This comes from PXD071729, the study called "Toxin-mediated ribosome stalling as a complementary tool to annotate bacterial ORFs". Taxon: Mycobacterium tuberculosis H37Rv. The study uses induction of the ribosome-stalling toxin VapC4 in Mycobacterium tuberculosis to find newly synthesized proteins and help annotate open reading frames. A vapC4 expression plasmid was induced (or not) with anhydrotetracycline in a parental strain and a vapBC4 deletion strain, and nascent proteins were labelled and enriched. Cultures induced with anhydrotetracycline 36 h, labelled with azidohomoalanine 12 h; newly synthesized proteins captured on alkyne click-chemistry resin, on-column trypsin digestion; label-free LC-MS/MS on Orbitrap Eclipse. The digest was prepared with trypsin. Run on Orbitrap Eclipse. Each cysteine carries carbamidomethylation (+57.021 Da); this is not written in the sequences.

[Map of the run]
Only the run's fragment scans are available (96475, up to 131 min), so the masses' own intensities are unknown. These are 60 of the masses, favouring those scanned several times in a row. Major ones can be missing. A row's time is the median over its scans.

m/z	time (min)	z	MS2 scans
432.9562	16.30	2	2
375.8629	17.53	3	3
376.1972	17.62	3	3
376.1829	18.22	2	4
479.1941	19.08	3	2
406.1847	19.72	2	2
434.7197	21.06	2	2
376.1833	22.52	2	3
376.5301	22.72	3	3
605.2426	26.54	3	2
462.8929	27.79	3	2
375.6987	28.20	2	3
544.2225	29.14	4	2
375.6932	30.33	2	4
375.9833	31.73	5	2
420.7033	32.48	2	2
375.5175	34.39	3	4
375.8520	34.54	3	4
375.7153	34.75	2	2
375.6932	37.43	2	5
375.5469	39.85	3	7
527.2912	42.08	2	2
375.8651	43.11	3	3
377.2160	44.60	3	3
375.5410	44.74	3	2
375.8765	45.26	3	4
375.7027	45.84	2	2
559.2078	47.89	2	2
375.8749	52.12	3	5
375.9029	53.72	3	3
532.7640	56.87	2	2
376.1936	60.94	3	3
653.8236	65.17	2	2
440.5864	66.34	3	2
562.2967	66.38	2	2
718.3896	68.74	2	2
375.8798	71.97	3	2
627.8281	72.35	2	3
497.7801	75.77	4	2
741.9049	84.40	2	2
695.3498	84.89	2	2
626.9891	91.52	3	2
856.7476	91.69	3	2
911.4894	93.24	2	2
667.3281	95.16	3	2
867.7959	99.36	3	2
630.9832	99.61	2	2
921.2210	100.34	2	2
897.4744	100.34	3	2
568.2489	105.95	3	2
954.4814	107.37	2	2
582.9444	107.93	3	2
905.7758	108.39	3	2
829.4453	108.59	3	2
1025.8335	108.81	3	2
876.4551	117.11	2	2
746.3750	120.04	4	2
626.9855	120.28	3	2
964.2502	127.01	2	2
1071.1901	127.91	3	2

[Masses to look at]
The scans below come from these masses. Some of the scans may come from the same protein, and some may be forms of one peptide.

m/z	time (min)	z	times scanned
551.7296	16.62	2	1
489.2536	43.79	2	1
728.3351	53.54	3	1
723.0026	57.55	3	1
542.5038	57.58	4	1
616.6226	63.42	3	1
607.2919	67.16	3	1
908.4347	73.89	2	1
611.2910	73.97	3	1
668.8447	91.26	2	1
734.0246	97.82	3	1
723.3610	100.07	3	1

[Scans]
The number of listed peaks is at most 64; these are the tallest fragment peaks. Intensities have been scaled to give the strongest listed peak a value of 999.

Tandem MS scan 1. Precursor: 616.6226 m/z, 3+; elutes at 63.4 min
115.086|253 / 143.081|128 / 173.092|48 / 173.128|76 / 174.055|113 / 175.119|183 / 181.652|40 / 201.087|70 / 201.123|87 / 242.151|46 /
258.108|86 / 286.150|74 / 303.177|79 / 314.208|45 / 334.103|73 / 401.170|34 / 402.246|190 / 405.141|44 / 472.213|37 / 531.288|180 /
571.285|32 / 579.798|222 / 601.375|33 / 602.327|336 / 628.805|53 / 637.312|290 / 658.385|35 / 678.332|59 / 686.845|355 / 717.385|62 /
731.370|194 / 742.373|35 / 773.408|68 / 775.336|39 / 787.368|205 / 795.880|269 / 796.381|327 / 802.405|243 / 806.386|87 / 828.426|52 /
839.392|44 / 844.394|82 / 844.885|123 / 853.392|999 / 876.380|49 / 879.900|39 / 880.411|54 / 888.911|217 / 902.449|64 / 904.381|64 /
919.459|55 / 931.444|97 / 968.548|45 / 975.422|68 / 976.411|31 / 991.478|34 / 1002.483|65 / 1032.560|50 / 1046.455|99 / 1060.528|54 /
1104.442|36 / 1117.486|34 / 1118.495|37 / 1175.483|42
Peptide call: AADW(diox)VDRAEAEAEVQR
How sure: highly likely, 90%
Alternatives: none close
Source protein: Inorganic pyrophosphatase (ppa, P9WI55)
Marked peaks:
  175.119 y1+
  303.177 y2+
  402.246 y3+
  531.288 y4+
  602.327 y5+
  731.370 y6+
  802.405 y7+
  931.444 y8+
  1002.483 y9+
  579.798 y10++
  637.312 y11++
  686.845 y12++
  795.880 y13++
  853.392 y14++
  888.911 y15++
  143.081 b2+
  258.108 b3+
  1046.455 b9+
  1117.486 b10+
  286.150 y2-NH3+
  571.285 y10-NH3++
  628.805 y11-NH3++
  678.332 y12-NH3++
  787.368 y13-NH3++
  844.394 y14-H2O++
  844.885 y14-NH3++
  879.900 y15-H2O++
  115.086 a2+
  173.092 int. AE-CO
  201.087 int. AE
  334.103 int. DW(diox)
  405.141 int. ADW(diox)
  472.213 int. DRAE
  796.381 y13++ isotope
  1118.495 b10+ isotope

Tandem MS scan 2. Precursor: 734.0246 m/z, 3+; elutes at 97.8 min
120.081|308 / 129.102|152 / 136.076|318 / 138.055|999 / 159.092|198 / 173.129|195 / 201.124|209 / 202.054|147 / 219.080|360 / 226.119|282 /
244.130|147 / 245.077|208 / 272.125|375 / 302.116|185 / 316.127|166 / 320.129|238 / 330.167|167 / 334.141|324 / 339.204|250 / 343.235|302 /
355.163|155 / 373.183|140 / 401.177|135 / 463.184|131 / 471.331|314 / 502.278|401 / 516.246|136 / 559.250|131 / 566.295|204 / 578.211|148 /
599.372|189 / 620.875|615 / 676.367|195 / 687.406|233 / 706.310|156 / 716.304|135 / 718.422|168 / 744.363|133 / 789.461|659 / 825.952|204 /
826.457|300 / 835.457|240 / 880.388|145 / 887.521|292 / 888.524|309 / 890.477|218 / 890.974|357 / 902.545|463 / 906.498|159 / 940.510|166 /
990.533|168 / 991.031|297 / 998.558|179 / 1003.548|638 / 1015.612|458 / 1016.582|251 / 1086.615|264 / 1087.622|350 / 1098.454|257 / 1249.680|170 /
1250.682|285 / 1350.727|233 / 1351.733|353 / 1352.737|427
Peptide call: W(diox)DHVQDIGDVPAFELDAIK
How sure: less likely, 30%
Alternatives: none close
Source protein: Inorganic pyrophosphatase (ppa, P9WI55), if the peptide is right
Marked peaks:
  835.457 y7+
  906.498 y8+
  1003.548 y9+
  502.278 y9++
  1098.454 b9+
  129.102 y1-H2O+
  120.081 Imm-F
  159.092 Imm-W

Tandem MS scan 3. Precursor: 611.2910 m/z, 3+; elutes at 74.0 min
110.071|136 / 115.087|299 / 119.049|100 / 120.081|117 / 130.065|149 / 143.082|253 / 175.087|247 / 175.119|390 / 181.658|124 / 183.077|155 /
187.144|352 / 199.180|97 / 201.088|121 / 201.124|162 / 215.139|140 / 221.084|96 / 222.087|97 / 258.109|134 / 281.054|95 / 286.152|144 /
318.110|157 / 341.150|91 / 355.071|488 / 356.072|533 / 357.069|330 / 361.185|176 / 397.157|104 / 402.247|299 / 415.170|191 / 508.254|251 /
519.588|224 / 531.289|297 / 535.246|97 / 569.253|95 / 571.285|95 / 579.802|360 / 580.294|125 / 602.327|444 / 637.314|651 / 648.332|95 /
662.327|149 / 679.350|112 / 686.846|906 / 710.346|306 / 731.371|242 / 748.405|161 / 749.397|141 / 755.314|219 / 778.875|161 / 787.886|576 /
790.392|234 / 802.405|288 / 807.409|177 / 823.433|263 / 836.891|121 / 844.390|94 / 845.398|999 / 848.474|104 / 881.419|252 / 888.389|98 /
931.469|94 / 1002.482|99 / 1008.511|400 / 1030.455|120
Relative to scan 1, the neutral mass is about 15.99 Da lighter. Shared peaks include that scan's y4+, y5+, y6+, y7+, y9+, y10++, y11++ and y12++. Moved by the same mass, divided by the ion's charge: that scan's b9+ to 1030.455, y13++ to 787.886, y14++ to 845.398.
Peptide call: AADW(ox)VDRAEAEAEVQR
How sure: highly likely, 90%
Alternatives: none close
Source protein: Inorganic pyrophosphatase (ppa, P9WI55)
Marked peaks:
  175.119 y1+
  402.247 y3+
  531.289 y4+
  602.327 y5+
  731.371 y6+
  802.405 y7+
  1002.482 y9+
  579.802 y10++
  637.314 y11++
  686.846 y12++
  787.886 y13++
  845.398 y14++
  143.082 b2+
  258.109 b3+
  1030.455 b9+
  286.152 y2-NH3+
  571.285 y10-NH3++
  778.875 y13-H2O++
  836.891 y14-NH3++
  115.087 a2+
  183.077 int. AE-H2O
  201.088 int. AE
  318.110 int. DW(ox)

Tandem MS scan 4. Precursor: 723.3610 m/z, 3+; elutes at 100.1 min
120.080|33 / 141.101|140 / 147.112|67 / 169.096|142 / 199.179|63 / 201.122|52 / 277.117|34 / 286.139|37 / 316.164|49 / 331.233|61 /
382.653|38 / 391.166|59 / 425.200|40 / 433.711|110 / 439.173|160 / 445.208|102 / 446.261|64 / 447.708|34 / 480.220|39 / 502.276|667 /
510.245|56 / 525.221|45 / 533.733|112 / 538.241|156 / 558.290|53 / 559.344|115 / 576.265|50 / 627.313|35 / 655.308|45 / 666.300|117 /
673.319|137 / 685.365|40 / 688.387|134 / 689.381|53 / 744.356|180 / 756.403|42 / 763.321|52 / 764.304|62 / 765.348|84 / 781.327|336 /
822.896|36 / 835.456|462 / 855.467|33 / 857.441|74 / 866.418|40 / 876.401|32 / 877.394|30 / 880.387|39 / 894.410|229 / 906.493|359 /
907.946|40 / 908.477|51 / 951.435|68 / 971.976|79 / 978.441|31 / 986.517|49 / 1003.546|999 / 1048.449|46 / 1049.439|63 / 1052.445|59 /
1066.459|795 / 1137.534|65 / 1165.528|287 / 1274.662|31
Peptide call: WDHVQDIGDVPAFELDAIK
How sure: almost certain, 99%
Alternatives: none close
Source protein: Inorganic pyrophosphatase (ppa, P9WI55)
Marked peaks:
  147.112 y1+
  331.233 y3+
  446.261 y4+
  559.344 y5+
  688.387 y6+
  835.456 y7+
  906.493 y8+
  1003.546 y9+
  502.276 y9++
  1274.662 y12+
  439.173 b3+
  538.241 b4+
  666.300 b5+
  781.327 b6+
  391.166 b6++
  894.410 b7+
  447.708 b7++
  951.435 b8+
  1066.459 b9+
  533.733 b9++
  1165.528 b10+
  986.517 y9-NH3+
  685.365 y13-H2O++
  763.321 b6-H2O+
  764.304 b6-NH3+
  382.653 b6-NH3++
  876.401 b7-H2O+
  1048.449 b9-H2O+
  1049.439 b9-NH3+
  525.221 b9-NH3++
  510.245 a4+
  866.418 a7+
  1137.534 a10+
  141.101 int. PA-CO
  169.096 int. PA
  277.117 int. FE
  286.139 int. DIG
  316.164 int. PAF
  445.208 int. PAFE
  480.220 int. DHVQ
  558.290 int. PAFEL
  673.319 int. PAFELD
  120.080 Imm-F

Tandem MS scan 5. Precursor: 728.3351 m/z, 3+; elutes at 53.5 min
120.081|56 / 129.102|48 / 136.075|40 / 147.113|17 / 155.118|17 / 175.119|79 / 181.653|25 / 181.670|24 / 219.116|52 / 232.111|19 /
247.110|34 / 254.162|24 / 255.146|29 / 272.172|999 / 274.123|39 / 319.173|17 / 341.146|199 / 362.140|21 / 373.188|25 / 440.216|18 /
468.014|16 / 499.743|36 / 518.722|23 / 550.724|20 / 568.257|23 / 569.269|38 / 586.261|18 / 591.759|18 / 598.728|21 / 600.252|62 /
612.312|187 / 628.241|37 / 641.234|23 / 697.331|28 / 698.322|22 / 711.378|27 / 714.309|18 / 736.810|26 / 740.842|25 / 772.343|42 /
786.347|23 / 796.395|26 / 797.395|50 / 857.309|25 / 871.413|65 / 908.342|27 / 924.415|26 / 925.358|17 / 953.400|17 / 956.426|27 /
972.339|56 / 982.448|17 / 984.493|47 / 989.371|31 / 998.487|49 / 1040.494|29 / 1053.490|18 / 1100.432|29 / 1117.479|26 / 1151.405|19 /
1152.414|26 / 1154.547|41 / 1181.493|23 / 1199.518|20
Peptide call: M(ox)VDEHGGDDKVLCVPAGDPR
How sure: almost certain, 99%
Alternatives: none close
Source protein: Inorganic pyrophosphatase (ppa, P9WI55)
Marked peaks:
  175.119 y1+
  272.172 y2+
  612.312 y6+
  711.378 y7+
  871.413 y8+
  984.493 y9+
  247.110 b2+
  362.140 b3+
  628.241 b5+
  857.309 b8+
  972.339 b9+
  1100.432 b10+
  550.724 b10++
  1199.518 b11+
  600.252 b11++
  736.810 b13++
  786.347 b14++
  956.426 b18++
  254.162 y2-H2O+
  255.146 y2-NH3+
  908.342 b9-CH4SO+
  1181.493 b11-H2O+
  219.116 a2+
  274.123 int. LC
  341.146 int. PAGD

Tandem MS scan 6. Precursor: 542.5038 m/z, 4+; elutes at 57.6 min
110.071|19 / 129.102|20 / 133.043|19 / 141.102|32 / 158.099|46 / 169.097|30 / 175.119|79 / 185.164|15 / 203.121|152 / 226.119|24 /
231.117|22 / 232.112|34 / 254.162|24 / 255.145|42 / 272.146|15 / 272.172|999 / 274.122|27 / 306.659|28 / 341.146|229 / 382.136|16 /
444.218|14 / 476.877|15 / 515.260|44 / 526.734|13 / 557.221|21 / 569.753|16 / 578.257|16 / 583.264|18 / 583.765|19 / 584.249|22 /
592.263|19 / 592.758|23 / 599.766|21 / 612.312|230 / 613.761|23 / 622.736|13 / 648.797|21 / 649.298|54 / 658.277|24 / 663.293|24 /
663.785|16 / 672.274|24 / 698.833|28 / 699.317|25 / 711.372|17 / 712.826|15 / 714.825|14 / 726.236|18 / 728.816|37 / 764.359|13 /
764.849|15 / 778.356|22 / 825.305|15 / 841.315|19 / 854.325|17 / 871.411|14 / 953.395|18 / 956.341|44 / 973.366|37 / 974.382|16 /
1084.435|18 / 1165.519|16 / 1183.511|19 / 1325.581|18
Relative to scan 5, the neutral mass is about 16.00 Da lighter. Shared peaks include scan 5's y1+, y2+, y6+, y7+ and y8+. Shifted by that mass: that scan's b2+ to 231.117, b8+ to 841.315, b9+ to 956.341, b10+ to 1084.435, b11+ to 1183.511.
Peptide call: MVDEHGGDDKVLCVPAGDPR
How sure: almost certain, 99%
Alternatives: none close
Source protein: Inorganic pyrophosphatase (ppa, P9WI55)
Marked peaks:
  175.119 y1+
  272.172 y2+
  444.218 y4+
  515.260 y5+
  612.312 y6+
  306.659 y6++
  711.372 y7+
  871.411 y8+
  231.117 b2+
  841.315 b8+
  956.341 b9+
  1084.435 b10+
  1183.511 b11+
  592.263 b11++
  648.797 b12++
  728.816 b13++
  778.356 b14++
  254.162 y2-H2O+
  255.145 y2-NH3+
  203.121 a2+
  141.102 int. PA-CO
  169.097 int. PA
  226.119 int. PAG
  274.122 int. LC
  341.146 int. PAGD
  382.136 int. DEH
  110.071 Imm-H
  133.043 Imm-C(cam)

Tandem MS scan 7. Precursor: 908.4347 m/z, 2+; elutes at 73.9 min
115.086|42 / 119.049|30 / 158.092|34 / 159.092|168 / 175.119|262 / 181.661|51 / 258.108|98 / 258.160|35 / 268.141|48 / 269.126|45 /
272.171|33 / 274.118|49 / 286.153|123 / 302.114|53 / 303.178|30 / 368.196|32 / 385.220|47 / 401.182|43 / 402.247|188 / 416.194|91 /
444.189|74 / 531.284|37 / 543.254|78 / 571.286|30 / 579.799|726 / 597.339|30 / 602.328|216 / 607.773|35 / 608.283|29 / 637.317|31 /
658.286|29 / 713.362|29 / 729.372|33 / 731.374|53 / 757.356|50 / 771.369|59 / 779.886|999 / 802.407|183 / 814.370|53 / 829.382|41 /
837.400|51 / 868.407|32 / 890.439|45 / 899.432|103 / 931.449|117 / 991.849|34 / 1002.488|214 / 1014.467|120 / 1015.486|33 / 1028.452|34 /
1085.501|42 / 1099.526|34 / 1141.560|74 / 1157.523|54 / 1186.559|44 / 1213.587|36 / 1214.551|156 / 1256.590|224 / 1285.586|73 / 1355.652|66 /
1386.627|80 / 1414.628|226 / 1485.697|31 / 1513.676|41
Against scan 3, the neutral mass is about 16.00 Da lighter. Recurring here: scan 3's y3+, y4+, y5+, y6+, y7+, y9+, y10++ and y11++. Moved by the same mass, divided by the ion's charge: that scan's b9+ to 1014.467, y13++ to 779.886, y14++ to 837.400.
Peptide call: AADWVDRAEAEAEVQR
How sure: almost certain, 99%
Alternatives: none close
Source protein: Inorganic pyrophosphatase (ppa, P9WI55)
Marked peaks:
  175.119 y1+
  303.178 y2+
  402.247 y3+
  531.284 y4+
  602.328 y5+
  731.374 y6+
  802.407 y7+
  931.449 y8+
  1002.488 y9+
  579.799 y10++
  637.317 y11++
  779.886 y13++
  837.400 y14++
  258.108 b3+
  444.189 b4+
  543.254 b5+
  658.286 b6+
  1014.467 b9+
  1085.501 b10+
  1214.551 b11+
  607.773 b11++
  1285.586 b12+
  1414.628 b13+
  757.356 b14++
  158.092 y1-NH3+
  286.153 y2-NH3+
  385.220 y3-NH3+
  713.362 y6-H2O+
  1141.560 y10-NH3+
  571.286 y10-NH3++
  1256.590 y11-NH3+
  1355.652 y12-NH3+
  771.369 y13-NH3++
  868.407 b8-NH3+
  115.086 a2+
  416.194 a4+
  1186.559 a11+
  1386.627 a13+
  899.432 precursor-H2O++
  274.118 int. DW-CO
  302.114 int. DW
  401.182 int. DWV
  159.092 Imm-W

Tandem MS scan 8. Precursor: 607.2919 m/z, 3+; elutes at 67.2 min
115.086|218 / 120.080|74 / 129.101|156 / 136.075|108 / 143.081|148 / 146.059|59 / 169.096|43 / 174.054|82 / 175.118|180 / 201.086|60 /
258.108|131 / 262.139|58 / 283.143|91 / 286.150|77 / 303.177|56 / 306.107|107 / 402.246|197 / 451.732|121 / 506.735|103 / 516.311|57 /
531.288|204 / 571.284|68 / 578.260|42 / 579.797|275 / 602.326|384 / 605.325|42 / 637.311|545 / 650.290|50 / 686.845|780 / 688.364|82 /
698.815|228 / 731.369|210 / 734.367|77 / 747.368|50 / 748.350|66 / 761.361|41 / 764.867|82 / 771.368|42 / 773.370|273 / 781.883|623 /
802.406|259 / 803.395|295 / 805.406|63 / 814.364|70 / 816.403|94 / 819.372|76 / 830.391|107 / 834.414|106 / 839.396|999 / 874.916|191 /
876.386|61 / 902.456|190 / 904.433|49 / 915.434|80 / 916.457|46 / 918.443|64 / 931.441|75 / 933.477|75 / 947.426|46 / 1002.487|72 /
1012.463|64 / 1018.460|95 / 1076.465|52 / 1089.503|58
Relative to scan 7, the neutral mass is about 4.00 Da heavier. Recurring here: that scan's y4+, y5+, y6+, y7+, y8+, y9+, y10++ and y11++. Shifted by that mass, divided by the ion's charge: scan 7's b9+ to 1018.460, b10+ to 1089.503, y13++ to 781.883, y14++ to 839.396.
Peptide call: AADW(kyn)VDRAEAEAEVQR
How sure: highly likely, 90%
Alternatives: none close
Source protein: Inorganic pyrophosphatase (ppa, P9WI55)
Marked peaks:
  175.118 y1+
  303.177 y2+
  402.246 y3+
  531.288 y4+
  602.326 y5+
  731.369 y6+
  802.406 y7+
  931.441 y8+
  1002.487 y9+
  579.797 y10++
  637.311 y11++
  686.845 y12++
  781.883 y13++
  839.396 y14++
  874.916 y15++
  143.081 b2+
  258.108 b3+
  1018.460 b9+
  1089.503 b10+
  286.150 y2-NH3+
  571.284 y10-NH3++
  773.370 y13-NH3++
  830.391 y14-H2O++
  814.364 b15-H2O++
  115.086 a2+
  201.086 int. AE
  306.107 int. DW(kyn)

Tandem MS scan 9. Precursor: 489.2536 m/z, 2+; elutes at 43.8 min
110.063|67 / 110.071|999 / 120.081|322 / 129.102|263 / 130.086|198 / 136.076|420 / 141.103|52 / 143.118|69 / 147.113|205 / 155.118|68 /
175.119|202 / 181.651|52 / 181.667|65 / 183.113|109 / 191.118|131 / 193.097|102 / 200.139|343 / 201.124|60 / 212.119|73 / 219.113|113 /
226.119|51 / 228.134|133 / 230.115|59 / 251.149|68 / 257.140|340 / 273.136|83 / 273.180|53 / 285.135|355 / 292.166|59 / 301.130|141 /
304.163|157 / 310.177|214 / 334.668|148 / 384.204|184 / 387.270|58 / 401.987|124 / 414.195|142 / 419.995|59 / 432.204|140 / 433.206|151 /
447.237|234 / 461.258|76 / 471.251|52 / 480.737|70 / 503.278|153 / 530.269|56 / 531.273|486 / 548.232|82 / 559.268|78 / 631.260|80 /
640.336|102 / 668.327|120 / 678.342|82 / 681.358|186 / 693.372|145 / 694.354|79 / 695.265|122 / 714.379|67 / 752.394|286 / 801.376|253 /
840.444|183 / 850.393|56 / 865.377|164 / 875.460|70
Peptide call: HFFVHYK
How sure: almost certain, 99%
Alternatives: none close
Source protein: Inorganic pyrophosphatase (ppa, P9WI55)
Marked peaks:
  147.113 y1+
  310.177 y2+
  447.237 y3+
  693.372 y5+
  840.444 y6+
  285.135 b2+
  432.204 b3+
  531.273 b4+
  668.327 b5+
  334.668 b5++
  129.102 y1-H2O+
  130.086 y1-NH3+
  292.166 y2-H2O+
  414.195 b3-H2O+
  257.140 a2+
  503.278 a4+
  640.336 a5+
  480.737 precursor-NH3++
  273.136 int. HY-CO
  301.130 int. HY
  384.204 int. FVH
  110.071 Imm-H
  120.081 Imm-F
  136.076 Imm-Y

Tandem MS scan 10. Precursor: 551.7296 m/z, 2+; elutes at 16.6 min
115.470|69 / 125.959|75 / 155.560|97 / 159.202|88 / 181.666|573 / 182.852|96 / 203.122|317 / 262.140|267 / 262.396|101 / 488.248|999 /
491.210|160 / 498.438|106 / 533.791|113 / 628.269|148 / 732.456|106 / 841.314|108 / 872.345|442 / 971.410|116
Peptide call: MVDEHGGDDK
How sure: almost certain, 99%
Alternatives: none close
Source protein: Inorganic pyrophosphatase (ppa, P9WI55)
Marked peaks:
  262.140 y2+
  491.210 y5+
  628.269 y6+
  872.345 y8+
  971.410 y9+
  841.314 b8+
  203.122 a2+

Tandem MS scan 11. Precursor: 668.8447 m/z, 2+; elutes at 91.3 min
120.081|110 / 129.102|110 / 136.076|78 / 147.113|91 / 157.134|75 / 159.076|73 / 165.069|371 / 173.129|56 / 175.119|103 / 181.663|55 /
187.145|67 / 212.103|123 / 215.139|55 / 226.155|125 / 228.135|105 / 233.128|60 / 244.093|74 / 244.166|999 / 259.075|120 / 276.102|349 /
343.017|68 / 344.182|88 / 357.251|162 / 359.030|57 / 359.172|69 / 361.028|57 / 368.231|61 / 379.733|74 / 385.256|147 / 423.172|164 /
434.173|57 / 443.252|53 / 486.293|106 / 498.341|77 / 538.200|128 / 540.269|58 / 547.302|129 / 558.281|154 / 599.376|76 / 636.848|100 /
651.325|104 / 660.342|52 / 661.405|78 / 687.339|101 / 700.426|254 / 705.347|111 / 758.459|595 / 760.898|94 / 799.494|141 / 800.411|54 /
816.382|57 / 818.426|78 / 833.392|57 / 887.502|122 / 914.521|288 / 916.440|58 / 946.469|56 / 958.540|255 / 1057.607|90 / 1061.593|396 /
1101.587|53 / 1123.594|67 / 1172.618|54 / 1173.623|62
Peptide call: M(ox)QFDVTIEIPK
How sure: almost certain, 99%
Alternatives: none close
Source protein: Inorganic pyrophosphatase (ppa, P9WI55)
Marked peaks:
  147.113 y1+
  244.166 y2+
  357.251 y3+
  486.293 y4+
  599.376 y5+
  700.426 y6+
  799.494 y7+
  914.521 y8+
  1061.593 y9+
  276.102 b2+
  423.172 b3+
  538.200 b4+
  129.102 y1-H2O+
  226.155 y2-H2O+
  1172.618 y10-NH3+
  212.103 b2-CH4SO+
  259.075 b2-NH3+
  359.172 b3-CH4SO+
  833.392 b7-H2O+
  916.440 b8-CH4SO+
  636.848 precursor-CH4SO++
  187.145 int. TI-CO
  215.139 int. TI
  344.182 int. TIE
  443.252 int. VTIE
  120.081 Imm-F
  1173.623 y10-NH3+ isotope
Likely co-fragmented peptide: VQTAITM(ox)GQVAEPYLPLR (3+), giving y1+ 175.119, b2+ 228.135, y3+ 385.256, y4+ 498.341, y5+ 661.405, y6+ 758.459, y7+ 887.502, b9+ 946.469, y8+ 958.540, y9+ 1057.607

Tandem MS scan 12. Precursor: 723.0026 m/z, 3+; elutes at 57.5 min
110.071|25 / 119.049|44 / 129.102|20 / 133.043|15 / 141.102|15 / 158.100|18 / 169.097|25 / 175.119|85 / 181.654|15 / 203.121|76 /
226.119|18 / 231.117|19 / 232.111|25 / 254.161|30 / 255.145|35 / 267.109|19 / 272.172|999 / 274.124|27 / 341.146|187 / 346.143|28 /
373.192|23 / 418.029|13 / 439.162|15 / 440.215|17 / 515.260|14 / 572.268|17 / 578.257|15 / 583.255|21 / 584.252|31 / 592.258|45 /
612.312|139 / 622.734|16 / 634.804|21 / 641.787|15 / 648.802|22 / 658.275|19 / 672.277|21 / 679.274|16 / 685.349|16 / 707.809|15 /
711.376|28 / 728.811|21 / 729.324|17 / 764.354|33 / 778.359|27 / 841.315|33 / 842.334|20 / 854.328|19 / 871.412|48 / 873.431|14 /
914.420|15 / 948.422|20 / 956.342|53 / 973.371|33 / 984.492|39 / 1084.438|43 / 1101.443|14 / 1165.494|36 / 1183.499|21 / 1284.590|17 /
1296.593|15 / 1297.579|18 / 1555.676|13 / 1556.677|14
Same neutral mass as scan 6, at another charge and at about the same time. Recurring here: scan 6's b13++, b14++, y1+, y2+, y5+, y6+, y7+ and y8+.
Peptide call: MVDEHGGDDKVLCVPAGDPR
How sure: almost certain, 99%
Alternatives: none close
Source protein: Inorganic pyrophosphatase (ppa, P9WI55)
Marked peaks:
  175.119 y1+
  272.172 y2+
  515.260 y5+
  612.312 y6+
  711.376 y7+
  871.412 y8+
  984.492 y9+
  231.117 b2+
  346.143 b3+
  841.315 b8+
  956.342 b9+
  1084.438 b10+
  1183.499 b11+
  592.258 b11++
  1296.593 b12+
  648.802 b12++
  728.811 b13++
  1555.676 b14+
  778.359 b14++
  948.422 b18++
  254.161 y2-H2O+
  255.145 y2-NH3+
  1165.494 b11-H2O+
  583.255 b11-H2O++
  203.121 a2+
  141.102 int. PA-CO
  169.097 int. PA
  226.119 int. PAG
  267.109 int. EH
  274.124 int. LC
  341.146 int. PAGD
  373.192 int. VLC
  110.071 Imm-H
  133.043 Imm-C(cam)
  1556.677 b14+ isotope

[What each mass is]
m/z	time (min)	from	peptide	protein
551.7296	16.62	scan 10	MVDEHGGDDK	ppa
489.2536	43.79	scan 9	HFFVHYK	ppa
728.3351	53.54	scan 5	M(ox)VDEHGGDDKVLCVPAGDPR	ppa
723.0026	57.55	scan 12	MVDEHGGDDKVLCVPAGDPR	ppa
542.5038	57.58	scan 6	MVDEHGGDDKVLCVPAGDPR	ppa
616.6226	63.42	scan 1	AADW(diox)VDRAEAEAEVQR	ppa
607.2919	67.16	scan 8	AADW(kyn)VDRAEAEAEVQR	ppa
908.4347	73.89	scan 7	AADWVDRAEAEAEVQR	ppa
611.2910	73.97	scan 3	AADW(ox)VDRAEAEAEVQR	ppa
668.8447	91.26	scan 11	M(ox)QFDVTIEIPK	ppa
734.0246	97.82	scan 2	W(diox)DHVQDIGDVPAFELDAIK (only a guess)	ppa, if the peptide is right
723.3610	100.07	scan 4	WDHVQDIGDVPAFELDAIK	ppa

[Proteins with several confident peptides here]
- Scans 1, 3, 4, 5, 6, 7, 8, 9, 10, 11 and 12: 6 peptides of Inorganic pyrophosphatase (ppa, P9WI55). These scans cover residues 1-11, 82-127 and 137-152 of its 162 residues. Scan 2 may belong here too.